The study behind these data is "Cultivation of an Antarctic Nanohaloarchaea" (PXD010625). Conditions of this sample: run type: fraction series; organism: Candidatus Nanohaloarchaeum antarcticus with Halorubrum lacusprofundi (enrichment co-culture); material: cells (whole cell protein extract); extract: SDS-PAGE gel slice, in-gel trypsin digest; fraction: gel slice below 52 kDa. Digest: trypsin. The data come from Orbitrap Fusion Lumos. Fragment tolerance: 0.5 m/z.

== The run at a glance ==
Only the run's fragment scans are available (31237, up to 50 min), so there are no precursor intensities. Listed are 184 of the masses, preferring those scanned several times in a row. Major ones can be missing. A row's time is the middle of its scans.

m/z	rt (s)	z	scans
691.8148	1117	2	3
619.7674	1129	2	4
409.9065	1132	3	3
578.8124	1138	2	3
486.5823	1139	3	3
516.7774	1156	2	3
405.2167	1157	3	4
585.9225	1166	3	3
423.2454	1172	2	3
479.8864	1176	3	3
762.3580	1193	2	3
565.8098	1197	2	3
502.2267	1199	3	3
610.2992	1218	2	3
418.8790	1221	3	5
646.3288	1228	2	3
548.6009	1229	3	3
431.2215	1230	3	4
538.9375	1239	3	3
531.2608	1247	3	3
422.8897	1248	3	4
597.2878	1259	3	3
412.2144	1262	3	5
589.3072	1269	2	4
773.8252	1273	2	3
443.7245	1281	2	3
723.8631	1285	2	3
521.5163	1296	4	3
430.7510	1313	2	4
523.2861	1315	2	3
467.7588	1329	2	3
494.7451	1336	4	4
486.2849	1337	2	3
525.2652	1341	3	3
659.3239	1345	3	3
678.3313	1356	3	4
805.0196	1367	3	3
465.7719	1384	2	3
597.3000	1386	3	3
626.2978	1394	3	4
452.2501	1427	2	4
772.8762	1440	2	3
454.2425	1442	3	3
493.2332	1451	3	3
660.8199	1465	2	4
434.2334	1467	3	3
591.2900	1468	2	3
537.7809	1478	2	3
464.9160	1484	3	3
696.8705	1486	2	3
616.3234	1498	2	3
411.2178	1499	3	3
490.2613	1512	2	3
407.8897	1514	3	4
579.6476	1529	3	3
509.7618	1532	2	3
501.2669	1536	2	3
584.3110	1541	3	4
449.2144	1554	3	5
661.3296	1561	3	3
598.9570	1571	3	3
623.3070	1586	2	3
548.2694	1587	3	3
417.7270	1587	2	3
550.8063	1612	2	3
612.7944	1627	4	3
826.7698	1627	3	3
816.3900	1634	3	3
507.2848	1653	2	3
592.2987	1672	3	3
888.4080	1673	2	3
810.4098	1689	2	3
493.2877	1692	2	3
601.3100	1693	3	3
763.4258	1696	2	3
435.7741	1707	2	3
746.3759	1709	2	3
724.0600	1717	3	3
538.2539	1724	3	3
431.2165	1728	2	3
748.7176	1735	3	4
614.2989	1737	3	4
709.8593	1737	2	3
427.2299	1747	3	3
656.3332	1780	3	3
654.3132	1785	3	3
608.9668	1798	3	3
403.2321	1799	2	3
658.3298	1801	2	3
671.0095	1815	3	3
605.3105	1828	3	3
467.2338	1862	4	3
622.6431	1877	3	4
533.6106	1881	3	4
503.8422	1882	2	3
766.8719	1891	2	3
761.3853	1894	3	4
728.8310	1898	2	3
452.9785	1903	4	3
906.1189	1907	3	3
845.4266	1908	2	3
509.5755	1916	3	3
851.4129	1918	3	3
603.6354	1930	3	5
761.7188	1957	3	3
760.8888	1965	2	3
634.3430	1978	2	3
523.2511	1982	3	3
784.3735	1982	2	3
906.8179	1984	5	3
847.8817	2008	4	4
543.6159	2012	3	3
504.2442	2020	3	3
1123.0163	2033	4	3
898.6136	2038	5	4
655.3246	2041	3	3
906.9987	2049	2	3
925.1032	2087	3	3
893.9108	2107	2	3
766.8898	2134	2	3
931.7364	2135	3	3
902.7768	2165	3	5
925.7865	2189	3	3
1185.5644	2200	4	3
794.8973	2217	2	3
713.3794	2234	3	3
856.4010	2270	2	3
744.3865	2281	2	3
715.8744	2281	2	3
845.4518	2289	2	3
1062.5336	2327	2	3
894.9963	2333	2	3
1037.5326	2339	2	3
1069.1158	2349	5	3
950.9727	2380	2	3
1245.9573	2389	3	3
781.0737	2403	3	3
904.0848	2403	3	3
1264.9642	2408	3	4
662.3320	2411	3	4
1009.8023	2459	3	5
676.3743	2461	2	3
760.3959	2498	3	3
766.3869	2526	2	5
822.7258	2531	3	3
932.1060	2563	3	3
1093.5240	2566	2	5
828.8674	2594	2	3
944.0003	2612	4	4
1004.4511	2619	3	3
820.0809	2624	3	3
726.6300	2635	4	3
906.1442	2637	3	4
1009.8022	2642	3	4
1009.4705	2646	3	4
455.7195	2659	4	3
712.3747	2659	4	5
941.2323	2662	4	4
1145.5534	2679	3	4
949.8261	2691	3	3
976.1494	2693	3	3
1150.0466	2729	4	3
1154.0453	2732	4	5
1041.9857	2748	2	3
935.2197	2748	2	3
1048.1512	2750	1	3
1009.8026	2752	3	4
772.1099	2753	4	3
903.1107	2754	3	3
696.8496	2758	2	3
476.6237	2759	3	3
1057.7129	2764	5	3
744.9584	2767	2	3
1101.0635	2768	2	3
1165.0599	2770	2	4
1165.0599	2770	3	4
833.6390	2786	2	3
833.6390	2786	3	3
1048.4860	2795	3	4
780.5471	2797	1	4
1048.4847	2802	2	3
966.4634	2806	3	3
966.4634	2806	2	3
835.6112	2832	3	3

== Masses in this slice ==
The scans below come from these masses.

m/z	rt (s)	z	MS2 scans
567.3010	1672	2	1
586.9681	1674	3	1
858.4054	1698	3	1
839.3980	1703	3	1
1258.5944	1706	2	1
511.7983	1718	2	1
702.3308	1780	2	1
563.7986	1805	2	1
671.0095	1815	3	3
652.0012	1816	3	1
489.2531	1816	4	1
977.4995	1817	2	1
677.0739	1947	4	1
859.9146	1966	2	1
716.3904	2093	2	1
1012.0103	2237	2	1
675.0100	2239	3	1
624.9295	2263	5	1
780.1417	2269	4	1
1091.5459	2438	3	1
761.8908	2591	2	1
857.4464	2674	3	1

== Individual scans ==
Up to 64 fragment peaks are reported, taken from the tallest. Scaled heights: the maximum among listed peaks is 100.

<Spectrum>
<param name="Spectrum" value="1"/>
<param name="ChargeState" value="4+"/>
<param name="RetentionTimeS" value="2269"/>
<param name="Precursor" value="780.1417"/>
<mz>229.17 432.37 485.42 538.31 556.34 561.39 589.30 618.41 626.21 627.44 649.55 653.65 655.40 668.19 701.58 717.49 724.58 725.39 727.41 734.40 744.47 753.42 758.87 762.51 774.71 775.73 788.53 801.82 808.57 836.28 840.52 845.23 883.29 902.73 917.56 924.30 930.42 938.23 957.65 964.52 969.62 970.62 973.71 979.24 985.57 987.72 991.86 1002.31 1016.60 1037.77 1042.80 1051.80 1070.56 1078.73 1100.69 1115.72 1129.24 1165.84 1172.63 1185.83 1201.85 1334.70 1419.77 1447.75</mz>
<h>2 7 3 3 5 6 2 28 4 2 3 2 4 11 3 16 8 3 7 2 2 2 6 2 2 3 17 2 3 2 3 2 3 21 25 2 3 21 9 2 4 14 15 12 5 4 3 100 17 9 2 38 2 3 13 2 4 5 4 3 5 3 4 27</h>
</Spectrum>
Suggested sequence: RGMPGIDLEMPHIPGSDAAGVVEAVGEGVTR
Probability: 0.99
Fragment matches:
- 432.37: y4
- 485.42: b9++
- 561.39: y5
- 618.41: y6
- 668.19: b12++
- 717.49: y7
- 724.58: b13++
- 727.41: b7
- 758.87: y16++
- 788.53: y8
- 840.52: b8
- 845.23: b16++
- 902.73: b17++
- 917.56: y9
- 938.23: b18++
- 964.52: b19-H2O++
- 969.62: b9
- 973.71: b19++
- 1002.31: b20++
- 1016.60: y10
- 1051.80: b21++
- 1100.69: b10
- 1115.72: y11
- 1165.84: b23++
- 1172.63: y12
- 1334.70: b12
- 1419.77: a13
- 1447.75: b13

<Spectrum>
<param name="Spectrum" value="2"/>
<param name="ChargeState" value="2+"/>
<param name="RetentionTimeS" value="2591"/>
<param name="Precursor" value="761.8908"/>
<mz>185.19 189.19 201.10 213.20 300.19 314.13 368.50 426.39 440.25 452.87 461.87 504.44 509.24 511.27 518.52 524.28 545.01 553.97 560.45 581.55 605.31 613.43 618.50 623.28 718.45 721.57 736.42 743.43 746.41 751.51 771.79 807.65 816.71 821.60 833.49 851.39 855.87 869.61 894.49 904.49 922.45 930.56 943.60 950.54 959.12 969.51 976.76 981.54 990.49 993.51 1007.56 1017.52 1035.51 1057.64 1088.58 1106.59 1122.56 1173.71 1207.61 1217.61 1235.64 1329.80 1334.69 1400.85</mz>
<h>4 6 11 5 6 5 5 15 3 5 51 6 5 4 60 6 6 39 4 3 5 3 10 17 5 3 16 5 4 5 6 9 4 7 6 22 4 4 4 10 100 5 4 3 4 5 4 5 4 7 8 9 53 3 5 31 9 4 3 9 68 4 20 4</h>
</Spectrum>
Suggested sequence: EHADAVIDALAEVIG
Probability: 0.99
Fragment matches:
- 189.19: y2
- 426.39: b8++
- 461.87: b9++
- 518.52: b10++
- 524.28: b5
- 553.97: b11++
- 605.31: b6-H2O
- 618.50: b12++
- 623.28: b6
- 718.45: b7-H2O
- 736.42: b7
- 833.49: b8-H2O
- 851.39: b8
- 894.49: a9
- 904.49: b9-H2O
- 922.45: b9
- 981.54: y10-H2O
- 1007.56: a10
- 1017.52: b10-H2O
- 1035.51: b10
- 1088.58: b11-H2O
- 1106.59: b11
- 1207.61: a12
- 1217.61: b12-H2O
- 1235.64: b12
- 1334.69: b13

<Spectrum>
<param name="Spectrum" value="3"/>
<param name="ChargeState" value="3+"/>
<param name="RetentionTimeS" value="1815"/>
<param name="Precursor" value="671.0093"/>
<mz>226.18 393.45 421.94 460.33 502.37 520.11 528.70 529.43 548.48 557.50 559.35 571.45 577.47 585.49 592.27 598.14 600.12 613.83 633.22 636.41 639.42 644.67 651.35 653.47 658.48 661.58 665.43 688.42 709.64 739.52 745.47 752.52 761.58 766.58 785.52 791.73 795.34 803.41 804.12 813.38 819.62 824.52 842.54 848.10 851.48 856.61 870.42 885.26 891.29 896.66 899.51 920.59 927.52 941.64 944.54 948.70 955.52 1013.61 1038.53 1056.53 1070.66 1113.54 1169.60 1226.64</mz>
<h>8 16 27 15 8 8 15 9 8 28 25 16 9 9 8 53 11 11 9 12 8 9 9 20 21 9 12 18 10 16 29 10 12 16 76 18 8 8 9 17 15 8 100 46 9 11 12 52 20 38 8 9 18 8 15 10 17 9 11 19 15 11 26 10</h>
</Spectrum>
Suggested sequence: NKYEYDKDIPSVVLD[Carbamidomethyl]R
Probability: 0.70
Fragment matches:
- 226.18: b2-NH3
- 421.94: y7++
- 460.33: y3
- 528.70: b8++
- 559.35: y4
- 585.49: b9++
- 600.12: y10++
- 658.48: y5
- 745.47: y6
- 795.34: b6-H2O
- 803.41: y13++
- 813.38: b6
- 842.54: y7
- 885.26: y14++
- 955.52: y8
- 1038.53: b8-H2O
- 1056.53: b8
- 1070.66: y9
- 1169.60: b9

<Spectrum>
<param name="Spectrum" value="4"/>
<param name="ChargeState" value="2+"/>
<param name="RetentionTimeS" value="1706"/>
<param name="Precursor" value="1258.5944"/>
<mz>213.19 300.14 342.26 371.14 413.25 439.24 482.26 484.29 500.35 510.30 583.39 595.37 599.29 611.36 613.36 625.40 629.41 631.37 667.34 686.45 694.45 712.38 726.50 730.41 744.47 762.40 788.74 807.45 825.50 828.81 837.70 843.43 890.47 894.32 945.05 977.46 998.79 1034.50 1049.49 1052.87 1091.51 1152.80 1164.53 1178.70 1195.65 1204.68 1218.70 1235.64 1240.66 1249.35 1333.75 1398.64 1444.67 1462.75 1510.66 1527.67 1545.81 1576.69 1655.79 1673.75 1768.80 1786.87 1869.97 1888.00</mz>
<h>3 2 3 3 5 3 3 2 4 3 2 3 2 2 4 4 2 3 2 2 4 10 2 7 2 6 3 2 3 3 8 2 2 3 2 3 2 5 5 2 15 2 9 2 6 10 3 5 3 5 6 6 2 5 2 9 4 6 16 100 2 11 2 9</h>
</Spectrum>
Suggested sequence: IVEASETLPNEELGGSQHDAYEK
Probability: 0.99
Fragment matches:
- 213.19: b2
- 342.26: b3
- 413.25: b4
- 439.24: y3
- 482.26: b5-H2O
- 500.35: b5
- 510.30: y4
- 611.36: b6-H2O
- 625.40: y5
- 629.41: b6
- 667.34: y12++
- 712.38: b7-H2O
- 730.41: b7
- 744.47: y6-H2O
- 762.40: y6
- 825.50: b8-H2O
- 837.70: y15++
- 843.43: b8
- 890.47: y7
- 977.46: y8
- 1034.50: y9
- 1091.51: y10
- 1152.80: y21++
- 1204.68: y11
- 1333.75: y12
- 1444.67: y13-H2O
- 1462.75: y13
- 1576.69: y14
- 1655.79: y15-H2O
- 1673.75: y15
- 1768.80: y16-H2O
- 1786.87: y16
- 1869.97: y17-H2O
- 1888.00: y17

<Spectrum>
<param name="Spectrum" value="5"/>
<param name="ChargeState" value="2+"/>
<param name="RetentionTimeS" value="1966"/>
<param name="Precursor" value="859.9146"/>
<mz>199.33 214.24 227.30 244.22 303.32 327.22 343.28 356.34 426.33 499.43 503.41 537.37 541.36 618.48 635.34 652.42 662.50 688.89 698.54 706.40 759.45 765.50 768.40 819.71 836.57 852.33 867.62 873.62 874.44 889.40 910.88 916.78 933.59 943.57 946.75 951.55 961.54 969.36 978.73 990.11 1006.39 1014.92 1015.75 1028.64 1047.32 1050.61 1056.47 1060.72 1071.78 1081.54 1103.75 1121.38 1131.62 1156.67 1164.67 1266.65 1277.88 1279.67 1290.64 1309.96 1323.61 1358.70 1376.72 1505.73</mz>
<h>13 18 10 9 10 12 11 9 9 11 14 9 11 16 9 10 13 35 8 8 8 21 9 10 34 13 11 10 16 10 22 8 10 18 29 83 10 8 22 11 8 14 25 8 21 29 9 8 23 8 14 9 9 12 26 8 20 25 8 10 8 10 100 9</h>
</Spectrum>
Suggested sequence: VNEPDNVDAFDSIGVK
Probability: 0.99
Fragment matches:
- 214.24: b2
- 303.32: y3
- 343.28: b3
- 503.41: y5
- 537.37: b5-H2O
- 618.48: y6
- 652.42: b6-NH3
- 688.89: y13++
- 765.50: y7
- 768.40: b7
- 836.57: y8
- 933.59: y9-H2O
- 951.55: y9
- 1050.61: y10
- 1164.67: y11
- 1279.67: y12
- 1358.70: y13-H2O
- 1376.72: y13
- 1505.73: y14

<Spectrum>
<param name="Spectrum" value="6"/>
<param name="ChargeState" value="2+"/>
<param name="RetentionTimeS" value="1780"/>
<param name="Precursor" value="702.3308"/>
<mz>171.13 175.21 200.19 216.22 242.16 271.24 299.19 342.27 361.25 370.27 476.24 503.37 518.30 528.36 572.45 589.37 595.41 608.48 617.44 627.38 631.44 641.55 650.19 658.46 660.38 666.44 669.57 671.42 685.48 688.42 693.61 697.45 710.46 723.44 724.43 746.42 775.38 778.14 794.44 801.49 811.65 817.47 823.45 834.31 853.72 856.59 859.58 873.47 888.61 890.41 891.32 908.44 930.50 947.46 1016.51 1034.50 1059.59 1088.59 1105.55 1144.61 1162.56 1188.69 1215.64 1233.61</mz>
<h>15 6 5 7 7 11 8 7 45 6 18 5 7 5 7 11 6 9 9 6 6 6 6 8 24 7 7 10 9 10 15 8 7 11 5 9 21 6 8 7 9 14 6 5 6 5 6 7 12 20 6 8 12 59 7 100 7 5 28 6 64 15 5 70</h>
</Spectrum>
Suggested sequence: AVAGASGDDAIDWR
Probability: 0.99
Fragment matches:
- 171.13: b2
- 175.21: y1
- 242.16: b3
- 271.24: a4
- 299.19: b4
- 342.27: a5
- 361.25: y2
- 370.27: b5
- 476.24: y3
- 589.37: y4
- 608.48: y12-H2O++
- 617.44: y12++
- 660.38: y5
- 693.61: precursor-H2O++
- 775.38: y6
- 873.47: y7-NH3
- 890.41: y7
- 891.32: y7 13C
- 930.50: y8-NH3
- 947.46: y8
- 1016.51: y9-H2O
- 1034.50: y9
- 1088.59: y10-NH3
- 1105.55: y10
- 1144.61: y11-H2O
- 1162.56: y11
- 1215.64: y12-H2O
- 1233.61: y12

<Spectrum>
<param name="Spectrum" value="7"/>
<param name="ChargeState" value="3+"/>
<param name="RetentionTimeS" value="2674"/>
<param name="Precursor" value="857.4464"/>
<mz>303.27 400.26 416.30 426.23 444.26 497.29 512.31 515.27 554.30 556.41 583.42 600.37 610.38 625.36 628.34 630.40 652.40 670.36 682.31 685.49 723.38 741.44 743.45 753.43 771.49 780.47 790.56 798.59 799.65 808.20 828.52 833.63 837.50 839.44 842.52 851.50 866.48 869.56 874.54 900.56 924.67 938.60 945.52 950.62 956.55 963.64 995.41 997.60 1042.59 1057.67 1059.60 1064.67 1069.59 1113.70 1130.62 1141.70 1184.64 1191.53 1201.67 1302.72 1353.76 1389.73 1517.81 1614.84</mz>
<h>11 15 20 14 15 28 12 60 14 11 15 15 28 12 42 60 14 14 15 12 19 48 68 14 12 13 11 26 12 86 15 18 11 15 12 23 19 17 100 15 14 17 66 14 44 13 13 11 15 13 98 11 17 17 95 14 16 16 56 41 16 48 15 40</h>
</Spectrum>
Suggested sequence: DGSLAALLGASPGASTAANAMIDVLQR
Probability: 0.99
Fragment matches:
- 303.27: y2
- 416.30: y3
- 426.23: b5-H2O
- 444.26: b5
- 497.29: b6-H2O or y4-H2O
- 515.27: b6 or y4
- 600.37: a7
- 610.38: b7-H2O
- 628.34: b7
- 630.40: y5
- 685.49: b16++
- 723.38: b8-H2O
- 741.44: b8
- 743.45: y6
- 780.47: b9-H2O
- 798.59: b9
- 799.65: b9 13C
- 808.20: y16++
- 842.52: y17-H2O++
- 869.56: b10
- 874.54: y7
- 938.60: b11-H2O
- 945.52: y8
- 956.55: b11
- 1042.59: y9-NH3
- 1059.60: y9
- 1113.70: y10-NH3
- 1130.62: y10
- 1184.64: y11-NH3
- 1201.67: y11
- 1302.72: y12
- 1389.73: y13
- 1517.81: y15
- 1614.84: y16

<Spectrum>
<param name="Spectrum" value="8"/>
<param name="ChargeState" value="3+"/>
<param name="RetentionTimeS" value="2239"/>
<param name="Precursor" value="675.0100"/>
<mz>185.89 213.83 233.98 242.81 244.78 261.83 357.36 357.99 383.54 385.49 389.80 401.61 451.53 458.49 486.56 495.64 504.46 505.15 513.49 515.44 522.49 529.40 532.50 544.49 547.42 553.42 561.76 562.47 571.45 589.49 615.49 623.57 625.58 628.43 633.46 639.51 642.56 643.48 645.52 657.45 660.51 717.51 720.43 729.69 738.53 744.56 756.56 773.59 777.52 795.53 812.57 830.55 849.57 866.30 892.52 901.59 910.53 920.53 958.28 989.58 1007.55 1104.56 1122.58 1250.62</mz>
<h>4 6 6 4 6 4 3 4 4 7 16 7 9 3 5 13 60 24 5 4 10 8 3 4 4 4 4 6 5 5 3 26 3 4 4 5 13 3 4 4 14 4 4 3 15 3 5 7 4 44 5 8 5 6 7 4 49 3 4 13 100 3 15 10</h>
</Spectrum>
Suggested sequence: FLQLSALGADPDGDTAYIR
Probability: 0.99
Fragment matches:
- 261.83: y4++
- 451.53: b9++ or y3
- 495.64: y9-H2O++
- 504.46: y9++ or y4-H2O
- 522.49: y4
- 571.45: b5-H2O
- 589.49: b5
- 623.57: y5
- 642.56: b6-H2O
- 660.51: b6
- 738.53: y6
- 756.56: b7-NH3
- 773.59: b7
- 777.52: y7-H2O
- 795.53: y7
- 812.57: b8-H2O
- 830.55: b8
- 892.52: y8-H2O
- 901.59: b9
- 910.53: y8
- 989.58: y9-H2O
- 1007.55: y9
- 1122.58: y10
- 1250.62: y12

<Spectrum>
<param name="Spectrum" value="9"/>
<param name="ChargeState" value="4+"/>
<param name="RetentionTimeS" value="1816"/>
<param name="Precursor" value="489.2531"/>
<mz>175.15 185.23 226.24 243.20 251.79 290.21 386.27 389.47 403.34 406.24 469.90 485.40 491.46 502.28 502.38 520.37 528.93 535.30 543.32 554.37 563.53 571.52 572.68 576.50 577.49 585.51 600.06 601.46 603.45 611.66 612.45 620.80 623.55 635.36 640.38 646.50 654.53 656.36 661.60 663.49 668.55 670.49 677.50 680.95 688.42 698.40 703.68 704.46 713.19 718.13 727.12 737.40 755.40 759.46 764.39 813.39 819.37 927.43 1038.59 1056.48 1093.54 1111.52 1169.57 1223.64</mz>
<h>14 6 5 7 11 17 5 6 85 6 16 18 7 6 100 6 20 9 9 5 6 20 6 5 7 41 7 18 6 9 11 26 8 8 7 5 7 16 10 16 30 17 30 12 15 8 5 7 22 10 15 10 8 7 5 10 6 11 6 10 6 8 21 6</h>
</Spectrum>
Suggested sequence: NKYEYDKDIPSVVLDR
Probability: 0.99
Fragment matches:
- 175.15: y1
- 226.24: b2-NH3
- 243.20: b2
- 251.79: y4++
- 290.21: y2
- 386.27: y3-NH3
- 403.34: y3
- 406.24: b3
- 502.38: y4
- 528.93: b8++
- 535.30: b4
- 571.52: y10++ or y14+++
- 576.50: b9-H2O++
- 585.51: b9++
- 601.46: y5
- 668.55: b11-H2O++
- 670.49: y6-H2O
- 677.50: b11++
- 688.42: y6
- 698.40: b5
- 718.13: b12-H2O++
- 727.12: b12++
- 813.39: b6
- 1038.59: b8-H2O
- 1056.48: b8
- 1169.57: b9

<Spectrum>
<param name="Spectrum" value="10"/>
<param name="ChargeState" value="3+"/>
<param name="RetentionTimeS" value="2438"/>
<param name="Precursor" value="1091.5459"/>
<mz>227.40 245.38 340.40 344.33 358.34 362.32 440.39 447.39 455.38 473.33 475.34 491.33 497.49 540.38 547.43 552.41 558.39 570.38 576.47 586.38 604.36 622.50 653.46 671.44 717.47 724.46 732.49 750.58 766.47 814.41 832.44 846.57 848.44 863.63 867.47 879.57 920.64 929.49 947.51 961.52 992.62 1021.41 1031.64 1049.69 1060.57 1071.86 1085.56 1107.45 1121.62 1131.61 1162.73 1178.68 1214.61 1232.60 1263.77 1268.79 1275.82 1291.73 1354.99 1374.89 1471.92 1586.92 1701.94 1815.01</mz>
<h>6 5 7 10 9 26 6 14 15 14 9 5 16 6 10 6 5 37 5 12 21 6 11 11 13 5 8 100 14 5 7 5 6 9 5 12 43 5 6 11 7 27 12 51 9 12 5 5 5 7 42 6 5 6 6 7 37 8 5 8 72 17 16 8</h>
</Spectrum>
Suggested sequence: MDDIEIDEVATPELDDPVLIEGLPGVGHVGK
Probability: 0.99
Fragment matches:
- 362.32: b3
- 440.39: y4
- 447.39: a4
- 475.34: b4
- 497.49: y5
- 586.38: b5-H2O
- 604.36: b5
- 653.46: y7
- 717.47: b6
- 732.49: y8-H2O
- 750.58: y8
- 814.41: b7-H2O
- 832.44: b7
- 846.57: y9-NH3
- 863.63: y9
- 920.64: y10
- 961.52: b8
- 1021.41: y20++
- 1031.64: y11-H2O
- 1049.69: y11
- 1060.57: b9
- 1071.86: y21++
- 1107.45: y22++
- 1131.61: b10
- 1162.73: y12
- 1214.61: b11-H2O
- 1232.60: b11
- 1275.82: y13
- 1374.89: y14
- 1471.92: y15
- 1586.92: y16
- 1701.94: y17
- 1815.01: y18

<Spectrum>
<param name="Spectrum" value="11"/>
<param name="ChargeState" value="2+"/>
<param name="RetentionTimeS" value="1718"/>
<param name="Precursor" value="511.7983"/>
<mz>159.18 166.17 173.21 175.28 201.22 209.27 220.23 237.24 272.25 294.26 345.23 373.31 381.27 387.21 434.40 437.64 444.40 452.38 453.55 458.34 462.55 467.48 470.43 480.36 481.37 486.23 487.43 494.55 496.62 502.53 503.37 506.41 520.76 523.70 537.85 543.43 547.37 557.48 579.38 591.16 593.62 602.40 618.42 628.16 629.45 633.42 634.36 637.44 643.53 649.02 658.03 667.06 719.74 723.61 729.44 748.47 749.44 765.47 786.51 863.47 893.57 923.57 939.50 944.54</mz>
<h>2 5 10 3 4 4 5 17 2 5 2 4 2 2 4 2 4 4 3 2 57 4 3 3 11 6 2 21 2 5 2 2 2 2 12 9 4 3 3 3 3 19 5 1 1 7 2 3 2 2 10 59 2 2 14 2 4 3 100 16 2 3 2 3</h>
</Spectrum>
Suggested sequence: VHGWVVAVR
Probability: 0.99
Fragment matches:
- 159.18: Imm-W
- 175.28: y1
- 209.27: a2
- 220.23: b2-NH3
- 237.24: b2
- 294.26: b3
- 444.40: y4
- 452.38: a4
- 462.55: y8++
- 480.36: b4
- 543.43: y5
- 579.38: b5
- 729.44: y6
- 749.44: b7
- 786.51: y7
- 923.57: y8

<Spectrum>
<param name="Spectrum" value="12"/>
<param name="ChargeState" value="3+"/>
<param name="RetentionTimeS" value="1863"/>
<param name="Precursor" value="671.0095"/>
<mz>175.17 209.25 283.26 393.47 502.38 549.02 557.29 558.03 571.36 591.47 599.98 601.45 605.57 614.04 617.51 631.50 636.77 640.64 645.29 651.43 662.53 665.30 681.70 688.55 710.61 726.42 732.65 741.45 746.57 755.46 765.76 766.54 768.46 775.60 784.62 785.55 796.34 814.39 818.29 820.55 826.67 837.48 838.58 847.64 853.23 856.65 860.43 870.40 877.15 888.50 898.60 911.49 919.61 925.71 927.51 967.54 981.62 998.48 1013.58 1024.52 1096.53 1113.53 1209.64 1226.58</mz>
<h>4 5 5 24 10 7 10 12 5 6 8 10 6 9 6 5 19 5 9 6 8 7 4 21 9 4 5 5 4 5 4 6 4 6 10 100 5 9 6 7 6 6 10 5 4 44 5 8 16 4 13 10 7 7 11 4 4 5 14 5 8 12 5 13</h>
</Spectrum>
Suggested sequence: NK[Carbamidomethyl]YEYDKDIPSVVLDR
Probability: 0.40
Also possible: [Carbamidomethyl]-NKYEYDKDIPSVVLDR (0.30)
Fragment matches, assuming the first:
- 175.17: y1
- 283.26: b2-NH3
- 393.47: y7++
- 502.38: y4
- 557.29: b8++
- 601.45: y5
- 614.04: b9++
- 662.53: b10++
- 688.55: y6
- 710.61: y12++
- 768.46: y7-NH3
- 785.55: y7
- 856.65: y14++
- 870.40: b6
- 898.60: y8
- 998.48: b7
- 1013.58: y9
- 1096.53: b8-NH3
- 1113.53: b8
- 1209.64: b9-NH3
- 1226.58: b9

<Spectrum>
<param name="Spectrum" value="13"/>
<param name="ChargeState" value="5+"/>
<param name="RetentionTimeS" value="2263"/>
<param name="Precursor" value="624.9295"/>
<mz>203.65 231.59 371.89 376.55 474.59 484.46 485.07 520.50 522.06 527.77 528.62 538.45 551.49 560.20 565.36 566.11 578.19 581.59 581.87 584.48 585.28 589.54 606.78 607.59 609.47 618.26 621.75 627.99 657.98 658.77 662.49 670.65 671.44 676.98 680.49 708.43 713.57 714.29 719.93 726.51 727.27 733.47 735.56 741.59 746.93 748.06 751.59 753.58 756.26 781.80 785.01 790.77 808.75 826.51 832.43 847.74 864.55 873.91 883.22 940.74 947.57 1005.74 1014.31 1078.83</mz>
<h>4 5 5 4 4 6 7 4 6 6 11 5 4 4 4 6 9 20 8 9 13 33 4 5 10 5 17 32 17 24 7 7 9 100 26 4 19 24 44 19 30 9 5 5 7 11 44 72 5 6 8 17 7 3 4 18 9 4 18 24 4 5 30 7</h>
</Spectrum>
Suggested sequence: TVHSLAAALTEFDANQHFISPESLRLPR
Probability: 0.99
Fragment matches:
- 484.46: y8++
- 538.45: b5
- 584.48: y10++
- 609.47: b6
- 657.98: y11++
- 662.49: b7-H2O
- 680.49: b7
- 714.29: b14++
- 726.51: y12++
- 733.47: b8-H2O
- 741.59: y6
- 751.59: b8
- 790.77: y13++
- 847.74: y14++
- 864.55: b9
- 883.22: y15++
- 940.74: y16++
- 947.57: b10-H2O
- 1014.31: y17++
- 1078.83: y18++

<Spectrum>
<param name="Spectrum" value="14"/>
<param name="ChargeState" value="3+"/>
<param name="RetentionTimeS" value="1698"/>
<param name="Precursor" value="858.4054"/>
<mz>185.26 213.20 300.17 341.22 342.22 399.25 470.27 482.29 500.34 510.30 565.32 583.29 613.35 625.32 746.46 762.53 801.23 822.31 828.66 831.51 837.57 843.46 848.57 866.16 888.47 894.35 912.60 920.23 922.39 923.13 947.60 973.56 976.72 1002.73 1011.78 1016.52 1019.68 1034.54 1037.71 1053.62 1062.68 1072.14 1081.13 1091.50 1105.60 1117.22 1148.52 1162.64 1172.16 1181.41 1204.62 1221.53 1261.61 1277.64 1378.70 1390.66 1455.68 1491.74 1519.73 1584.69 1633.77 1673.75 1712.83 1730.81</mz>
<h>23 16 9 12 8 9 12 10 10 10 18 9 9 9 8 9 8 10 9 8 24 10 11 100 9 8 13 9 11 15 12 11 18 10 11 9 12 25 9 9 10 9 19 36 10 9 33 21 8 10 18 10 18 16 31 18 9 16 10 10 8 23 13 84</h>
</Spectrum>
Compared with scan 4, the neutral mass is about 57.02 Da heavier. Recurring here: scan 4's b2, b5, b8, y4 and y5. Moved by the same mass: that scan's y7 to 947.60, y8 to 1034.54, y9 to 1091.50, y10 to 1148.52, y11 to 1261.61.
Suggested sequence: IVEASETLPNEELGGSQH[Carbamidomethyl]DAYEK
Probability: 0.55
Also possible: IVEASETLPNEE[Carbamidomethyl]LGGSQHDAYEK (0.10)
Fragment matches, assuming the first:
- 185.26: a2
- 213.20: b2
- 482.29: b5-H2O
- 500.34: b5
- 510.30: y4
- 583.29: b11-H2O++
- 625.32: y5
- 843.46: b8
- 866.16: y15++
- 922.39: y16++
- 947.60: y7
- 1016.52: y8-H2O
- 1034.54: y8
- 1037.71: y18++
- 1072.14: y19-H2O++
- 1081.13: y19++
- 1091.50: y9
- 1148.52: y10
- 1172.16: y21-H2O++
- 1181.41: y21++
- 1261.61: y11
- 1390.66: y12
- 1519.73: y13
- 1633.77: y14
- 1712.83: y15-H2O
- 1730.81: y15

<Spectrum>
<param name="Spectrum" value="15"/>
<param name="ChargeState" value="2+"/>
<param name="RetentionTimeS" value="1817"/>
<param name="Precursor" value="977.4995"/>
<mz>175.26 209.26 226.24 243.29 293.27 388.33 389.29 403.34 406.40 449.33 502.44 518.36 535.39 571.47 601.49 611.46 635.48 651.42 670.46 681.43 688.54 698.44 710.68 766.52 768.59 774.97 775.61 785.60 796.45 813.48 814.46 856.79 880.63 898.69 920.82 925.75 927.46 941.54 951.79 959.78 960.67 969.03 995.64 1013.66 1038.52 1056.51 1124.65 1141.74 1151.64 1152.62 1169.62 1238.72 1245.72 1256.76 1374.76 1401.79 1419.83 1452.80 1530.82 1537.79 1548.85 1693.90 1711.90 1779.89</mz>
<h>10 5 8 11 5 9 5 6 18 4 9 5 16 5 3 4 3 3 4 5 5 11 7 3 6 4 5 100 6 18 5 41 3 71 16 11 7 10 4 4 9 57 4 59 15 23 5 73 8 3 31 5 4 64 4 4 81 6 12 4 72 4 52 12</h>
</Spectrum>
The same neutral mass as scan 9, at another charge and at about the same time. Recurring here: that scan's b6, b8, b9, y1, y3, y4, y5 and y6.
Suggested sequence: NKYEYDKDIPSVVLDR
Probability: 0.99
Fragment matches:
- 175.26: y1
- 226.24: b2-NH3
- 243.29: b2
- 388.33: b3-H2O
- 403.34: y3
- 406.40: b3
- 502.44: y4
- 518.36: b4-NH3
- 535.39: b4
- 571.47: y10++
- 601.49: y5
- 681.43: b5-NH3
- 688.54: y6
- 698.44: b5
- 710.68: y12++
- 768.59: y7-NH3
- 774.97: y13++
- 785.60: y7
- 796.45: b6-NH3
- 813.48: b6
- 814.46: b6 13C
- 856.79: y14++
- 880.63: y8-H2O
- 898.69: y8
- 920.82: y15++
- 941.54: b7
- 995.64: y9-H2O
- 1013.66: y9
- 1038.52: b8-H2O
- 1056.51: b8
- 1124.65: y10-NH3
- 1141.74: y10
- 1151.64: b9-H2O
- 1169.62: b9
- 1256.76: y11
- 1401.79: y12-H2O
- 1419.83: y12
- 1452.80: b12
- 1530.82: y13-H2O
- 1548.85: y13
- 1693.90: y14-H2O
- 1711.90: y14
- 1779.89: b15

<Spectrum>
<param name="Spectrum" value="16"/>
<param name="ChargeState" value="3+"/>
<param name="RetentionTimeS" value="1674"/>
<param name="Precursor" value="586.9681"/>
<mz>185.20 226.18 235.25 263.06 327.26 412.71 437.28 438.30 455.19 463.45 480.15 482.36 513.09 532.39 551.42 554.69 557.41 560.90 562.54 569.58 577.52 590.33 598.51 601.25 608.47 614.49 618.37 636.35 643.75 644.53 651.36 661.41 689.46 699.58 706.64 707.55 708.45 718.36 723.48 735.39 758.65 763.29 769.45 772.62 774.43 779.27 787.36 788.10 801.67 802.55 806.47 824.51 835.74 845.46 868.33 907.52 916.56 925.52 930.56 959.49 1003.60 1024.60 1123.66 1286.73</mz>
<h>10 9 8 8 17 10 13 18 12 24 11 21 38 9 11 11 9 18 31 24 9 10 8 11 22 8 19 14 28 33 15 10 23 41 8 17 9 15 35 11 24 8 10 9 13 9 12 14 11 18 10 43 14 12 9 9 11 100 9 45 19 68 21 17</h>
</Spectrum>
Suggested sequence: ENTQYVVTTDGLYKK
Probability: 0.99
Fragment matches:
- 226.18: b2-H2O
- 327.26: b3-H2O
- 412.71: y7++
- 438.30: y3
- 455.19: b4-H2O
- 463.45: y8++
- 513.09: y9++
- 551.42: y4
- 562.54: y10++
- 608.47: y5
- 618.37: b5-H2O
- 636.35: b5
- 643.75: y11++
- 661.41: b12++
- 718.36: b6-NH3
- 723.48: y6
- 735.39: b6
- 758.65: y13++
- 824.51: y7
- 907.52: y8-H2O or a8
- 925.52: y8
- 1024.60: y9
- 1123.66: y10
- 1286.73: y11

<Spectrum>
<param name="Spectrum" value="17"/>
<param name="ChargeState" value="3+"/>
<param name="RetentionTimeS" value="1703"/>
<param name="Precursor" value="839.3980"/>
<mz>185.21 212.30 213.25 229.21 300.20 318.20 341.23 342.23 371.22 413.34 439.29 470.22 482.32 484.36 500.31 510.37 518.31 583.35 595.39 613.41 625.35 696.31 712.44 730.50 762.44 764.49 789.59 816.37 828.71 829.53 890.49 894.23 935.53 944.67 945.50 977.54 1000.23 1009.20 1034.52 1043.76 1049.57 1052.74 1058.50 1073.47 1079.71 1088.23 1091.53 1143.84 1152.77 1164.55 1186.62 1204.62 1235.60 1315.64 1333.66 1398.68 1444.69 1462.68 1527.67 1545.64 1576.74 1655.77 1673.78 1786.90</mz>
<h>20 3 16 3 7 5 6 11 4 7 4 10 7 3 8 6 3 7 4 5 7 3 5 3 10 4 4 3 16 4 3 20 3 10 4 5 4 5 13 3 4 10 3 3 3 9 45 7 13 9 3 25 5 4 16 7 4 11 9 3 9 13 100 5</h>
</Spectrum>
The same neutral mass as scan 4, in a different charge state and at about the same time. Shared peaks include that scan's y10, y11, y12, y13, y14, y15, y16 and y21++.
Suggested sequence: IVEASETLPNEELGGSQHDAYEK
Probability: 0.99
Fragment matches:
- 185.21: a2
- 213.25: b2
- 342.23: b3
- 413.34: b4
- 439.29: y3
- 482.32: b5-H2O
- 500.31: b5
- 510.37: y4
- 583.35: b11-H2O++
- 625.35: y5
- 712.44: b7-H2O
- 730.50: b7
- 762.44: y6
- 828.71: y15-H2O++
- 890.49: y7
- 894.23: y16++
- 935.53: y17-H2O++
- 944.67: y17++
- 977.54: y8
- 1009.20: y18++
- 1034.52: y9
- 1052.74: y19++
- 1073.47: y10-H2O
- 1088.23: y20++
- 1091.53: y10
- 1152.77: y21++
- 1186.62: y11-H2O
- 1204.62: y11
- 1315.64: y12-H2O
- 1333.66: y12
- 1444.69: y13-H2O
- 1462.68: y13
- 1576.74: y14
- 1655.77: y15-H2O
- 1673.78: y15
- 1786.90: y16

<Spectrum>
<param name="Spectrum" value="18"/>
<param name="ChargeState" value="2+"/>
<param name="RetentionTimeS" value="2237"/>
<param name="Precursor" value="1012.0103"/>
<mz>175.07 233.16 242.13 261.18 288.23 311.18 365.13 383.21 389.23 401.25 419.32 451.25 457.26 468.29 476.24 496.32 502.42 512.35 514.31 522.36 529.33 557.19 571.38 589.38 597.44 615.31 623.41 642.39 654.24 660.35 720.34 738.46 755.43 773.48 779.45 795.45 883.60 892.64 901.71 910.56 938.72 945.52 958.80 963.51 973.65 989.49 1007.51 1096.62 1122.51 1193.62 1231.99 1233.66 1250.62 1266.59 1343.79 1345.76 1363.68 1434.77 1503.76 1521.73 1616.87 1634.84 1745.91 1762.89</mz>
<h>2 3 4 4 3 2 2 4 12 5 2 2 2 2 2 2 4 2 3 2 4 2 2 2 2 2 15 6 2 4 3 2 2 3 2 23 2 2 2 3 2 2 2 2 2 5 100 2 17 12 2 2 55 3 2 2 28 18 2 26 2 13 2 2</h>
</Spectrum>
Same neutral mass as scan 8, at another charge and at about the same time. Recurring here: scan 8's y4, y5, y6, y7, y8, y9, y10 and y12.
Suggested sequence: FLQLSALGADPDGDTAYIR
Probability: 0.99
Fragment matches:
- 175.07: y1
- 233.16: a2
- 261.18: b2
- 288.23: y2
- 389.23: b3
- 451.25: y3
- 502.42: b4
- 522.36: y4
- 571.38: b5-H2O
- 589.38: b5
- 623.41: y5
- 642.39: b6-H2O
- 660.35: b6
- 720.34: y6-H2O
- 738.46: y6
- 773.48: b7
- 795.45: y7
- 910.56: y8
- 989.49: y9-H2O
- 1007.51: y9
- 1096.62: b11-NH3
- 1122.51: y10
- 1193.62: y11
- 1233.66: y12-NH3
- 1250.62: y12
- 1345.76: y13-H2O
- 1363.68: y13
- 1434.77: y14
- 1503.76: y15-H2O
- 1521.73: y15
- 1616.87: y16-H2O
- 1634.84: y16

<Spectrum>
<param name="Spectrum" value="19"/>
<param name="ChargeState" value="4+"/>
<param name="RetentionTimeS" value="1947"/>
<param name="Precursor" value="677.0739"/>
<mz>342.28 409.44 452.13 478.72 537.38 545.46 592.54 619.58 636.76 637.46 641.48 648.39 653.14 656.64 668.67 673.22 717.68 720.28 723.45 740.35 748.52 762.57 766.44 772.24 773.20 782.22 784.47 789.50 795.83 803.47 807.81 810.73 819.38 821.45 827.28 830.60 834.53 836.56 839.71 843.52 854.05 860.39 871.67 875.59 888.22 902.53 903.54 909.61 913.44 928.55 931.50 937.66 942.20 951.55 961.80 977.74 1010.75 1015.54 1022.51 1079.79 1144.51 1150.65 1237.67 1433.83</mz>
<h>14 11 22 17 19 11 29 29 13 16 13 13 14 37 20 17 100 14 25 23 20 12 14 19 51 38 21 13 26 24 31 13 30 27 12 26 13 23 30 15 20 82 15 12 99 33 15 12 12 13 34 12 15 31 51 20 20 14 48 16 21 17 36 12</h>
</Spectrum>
Suggested sequence: GASATC[Carbamidomethyl]HVFPDEPVSKADLWQAYR
Probability: 0.99
Fragment matches:
- 537.38: y4
- 592.54: y15+++
- 619.58: y10++
- 636.76: b12++
- 717.68: y12++
- 720.28: y18+++
- 723.45: y5
- 766.44: b8-H2O or b21+++
- 782.22: y13++
- 784.47: b8
- 836.56: y6
- 839.71: y14++
- 888.22: y15++
- 913.44: b9-H2O
- 931.50: b9
- 951.55: y7
- 961.80: y16++
- 1022.51: y8
- 1079.79: y18++
- 1150.65: y9
- 1237.67: y10
- 1433.83: y12

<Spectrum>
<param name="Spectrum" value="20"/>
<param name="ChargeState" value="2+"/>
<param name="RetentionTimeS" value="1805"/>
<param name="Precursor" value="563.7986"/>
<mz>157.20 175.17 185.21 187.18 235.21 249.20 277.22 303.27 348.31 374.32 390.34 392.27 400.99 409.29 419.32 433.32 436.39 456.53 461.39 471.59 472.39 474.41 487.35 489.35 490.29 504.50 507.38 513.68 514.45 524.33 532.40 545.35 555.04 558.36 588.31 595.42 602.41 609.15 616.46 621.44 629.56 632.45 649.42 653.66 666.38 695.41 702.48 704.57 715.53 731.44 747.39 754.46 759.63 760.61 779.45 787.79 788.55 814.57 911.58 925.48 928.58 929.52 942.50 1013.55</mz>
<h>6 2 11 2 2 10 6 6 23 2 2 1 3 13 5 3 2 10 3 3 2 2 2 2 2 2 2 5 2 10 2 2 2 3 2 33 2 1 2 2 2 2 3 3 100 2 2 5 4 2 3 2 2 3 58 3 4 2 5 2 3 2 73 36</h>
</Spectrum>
Suggested sequence: IAYLAADYAR
Probability: 0.99
Fragment matches:
- 175.17: y1
- 185.21: b2
- 348.31: b3
- 390.34: y7++
- 409.29: y3
- 433.32: a4
- 461.39: b4
- 524.33: y4
- 532.40: b5
- 595.42: y5
- 649.42: y6-NH3
- 666.38: y6
- 779.45: y7
- 942.50: y8
- 1013.55: y9

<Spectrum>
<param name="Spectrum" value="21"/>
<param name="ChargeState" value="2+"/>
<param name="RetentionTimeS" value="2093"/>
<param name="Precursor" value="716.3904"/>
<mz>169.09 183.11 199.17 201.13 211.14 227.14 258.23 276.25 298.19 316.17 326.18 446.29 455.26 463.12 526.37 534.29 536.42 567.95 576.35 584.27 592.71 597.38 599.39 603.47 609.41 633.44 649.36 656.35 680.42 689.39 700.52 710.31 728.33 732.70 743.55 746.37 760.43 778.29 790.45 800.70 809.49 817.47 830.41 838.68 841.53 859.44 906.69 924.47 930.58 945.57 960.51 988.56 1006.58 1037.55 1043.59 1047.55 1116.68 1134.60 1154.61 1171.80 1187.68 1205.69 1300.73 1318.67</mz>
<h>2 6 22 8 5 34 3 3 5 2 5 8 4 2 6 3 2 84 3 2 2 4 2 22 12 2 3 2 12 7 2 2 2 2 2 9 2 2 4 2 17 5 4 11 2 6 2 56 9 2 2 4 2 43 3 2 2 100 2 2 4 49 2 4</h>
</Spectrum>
Suggested sequence: LLAPLDEAYGIEK
Probability: 0.99
Fragment matches:
- 199.17: a2
- 227.14: b2
- 258.23: y2-H2O
- 276.25: y2
- 298.19: b3
- 446.29: y4
- 567.95: y10++
- 603.47: y11++
- 609.41: y5
- 680.42: y6
- 809.49: y7
- 924.47: y8
- 1037.55: y9
- 1043.59: b10
- 1116.68: y10-H2O
- 1134.60: y10
- 1187.68: y11-H2O
- 1205.69: y11
- 1300.73: y12-H2O
- 1318.67: y12

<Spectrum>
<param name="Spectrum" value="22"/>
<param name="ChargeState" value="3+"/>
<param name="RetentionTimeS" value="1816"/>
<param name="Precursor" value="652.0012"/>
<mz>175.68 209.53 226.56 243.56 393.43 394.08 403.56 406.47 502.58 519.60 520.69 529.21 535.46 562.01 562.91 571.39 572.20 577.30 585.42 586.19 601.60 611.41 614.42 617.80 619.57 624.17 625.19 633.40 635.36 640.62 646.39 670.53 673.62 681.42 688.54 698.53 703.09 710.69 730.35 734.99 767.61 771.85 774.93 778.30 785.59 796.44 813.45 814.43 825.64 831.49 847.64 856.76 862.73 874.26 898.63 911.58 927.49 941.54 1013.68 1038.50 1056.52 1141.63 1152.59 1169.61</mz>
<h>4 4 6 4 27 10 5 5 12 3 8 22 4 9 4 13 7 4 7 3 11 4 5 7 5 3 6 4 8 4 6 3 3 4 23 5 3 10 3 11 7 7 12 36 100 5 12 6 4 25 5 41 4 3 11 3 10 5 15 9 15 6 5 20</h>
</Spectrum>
Same neutral mass as scan 9, at another charge and at about the same time. Recurring here: that scan's b6, b8, b8++, b9, b9++, y4, y5 and y6.
Suggested sequence: NKYEYDKDIPSVVLDR
Probability: 0.99
Fragment matches:
- 393.43: y7++
- 502.58: y4
- 529.21: b8++
- 535.46: b4
- 571.39: y10++
- 585.42: b9++
- 601.60: y5
- 670.53: y6-H2O
- 681.42: b5-NH3
- 688.54: y6
- 698.53: b5
- 710.69: y12++
- 774.93: y13++
- 785.59: y7
- 796.44: b6-NH3
- 813.45: b6
- 814.43: b6 13C
- 856.76: y14++
- 898.63: y8
- 941.54: b7
- 1013.68: y9
- 1038.50: b8-H2O
- 1056.52: b8
- 1152.59: b9-NH3
- 1169.61: b9

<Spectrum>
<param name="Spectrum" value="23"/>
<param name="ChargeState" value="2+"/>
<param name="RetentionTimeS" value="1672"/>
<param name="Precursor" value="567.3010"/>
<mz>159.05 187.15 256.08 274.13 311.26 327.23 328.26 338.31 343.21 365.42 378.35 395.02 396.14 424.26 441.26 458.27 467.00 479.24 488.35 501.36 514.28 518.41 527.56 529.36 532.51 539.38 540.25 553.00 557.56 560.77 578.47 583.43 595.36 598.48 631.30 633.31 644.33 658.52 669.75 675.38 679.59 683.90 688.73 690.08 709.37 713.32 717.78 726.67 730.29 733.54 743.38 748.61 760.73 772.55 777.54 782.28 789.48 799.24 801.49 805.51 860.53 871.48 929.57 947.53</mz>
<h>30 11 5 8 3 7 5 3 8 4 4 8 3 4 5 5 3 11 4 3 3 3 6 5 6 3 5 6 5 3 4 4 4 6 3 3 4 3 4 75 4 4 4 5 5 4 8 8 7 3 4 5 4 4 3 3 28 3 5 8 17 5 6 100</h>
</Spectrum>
Suggested sequence: SVSANPVNFAK
Probability: 0.99
Fragment matches:
- 159.05: a2
- 187.15: b2
- 256.08: b3-H2O
- 274.13: b3
- 327.23: b4-H2O
- 441.26: b5-H2O
- 479.24: y4
- 539.38: b6-NH3
- 675.38: y6
- 789.48: y7
- 860.53: y8
- 929.57: y9-H2O
- 947.53: y9

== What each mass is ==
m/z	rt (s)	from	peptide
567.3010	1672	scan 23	SVSANPVNFAK
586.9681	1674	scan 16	ENTQYVVTTDGLYKK
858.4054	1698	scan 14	IVEASETLPNEELGGSQH[Carbamidomethyl]DAYEK (uncertain)
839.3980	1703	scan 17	IVEASETLPNEELGGSQHDAYEK
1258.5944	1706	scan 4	IVEASETLPNEELGGSQHDAYEK
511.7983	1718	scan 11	VHGWVVAVR
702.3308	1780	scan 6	AVAGASGDDAIDWR
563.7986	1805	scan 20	IAYLAADYAR
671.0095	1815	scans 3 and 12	NKYEYDKDIPSVVLD[Carbamidomethyl]R (uncertain)
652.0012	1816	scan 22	NKYEYDKDIPSVVLDR
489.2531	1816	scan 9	NKYEYDKDIPSVVLDR
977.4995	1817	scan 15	NKYEYDKDIPSVVLDR
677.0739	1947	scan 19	GASATC[Carbamidomethyl]HVFPDEPVSKADLWQAYR
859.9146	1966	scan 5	VNEPDNVDAFDSIGVK
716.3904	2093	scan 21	LLAPLDEAYGIEK
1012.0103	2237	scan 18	FLQLSALGADPDGDTAYIR
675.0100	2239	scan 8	FLQLSALGADPDGDTAYIR
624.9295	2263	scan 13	TVHSLAAALTEFDANQHFISPESLRLPR
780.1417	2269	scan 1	RGMPGIDLEMPHIPGSDAAGVVEAVGEGVTR
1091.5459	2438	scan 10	MDDIEIDEVATPELDDPVLIEGLPGVGHVGK
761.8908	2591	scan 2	EHADAVIDALAEVIG
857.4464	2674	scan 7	DGSLAALLGASPGASTAANAMIDVLQR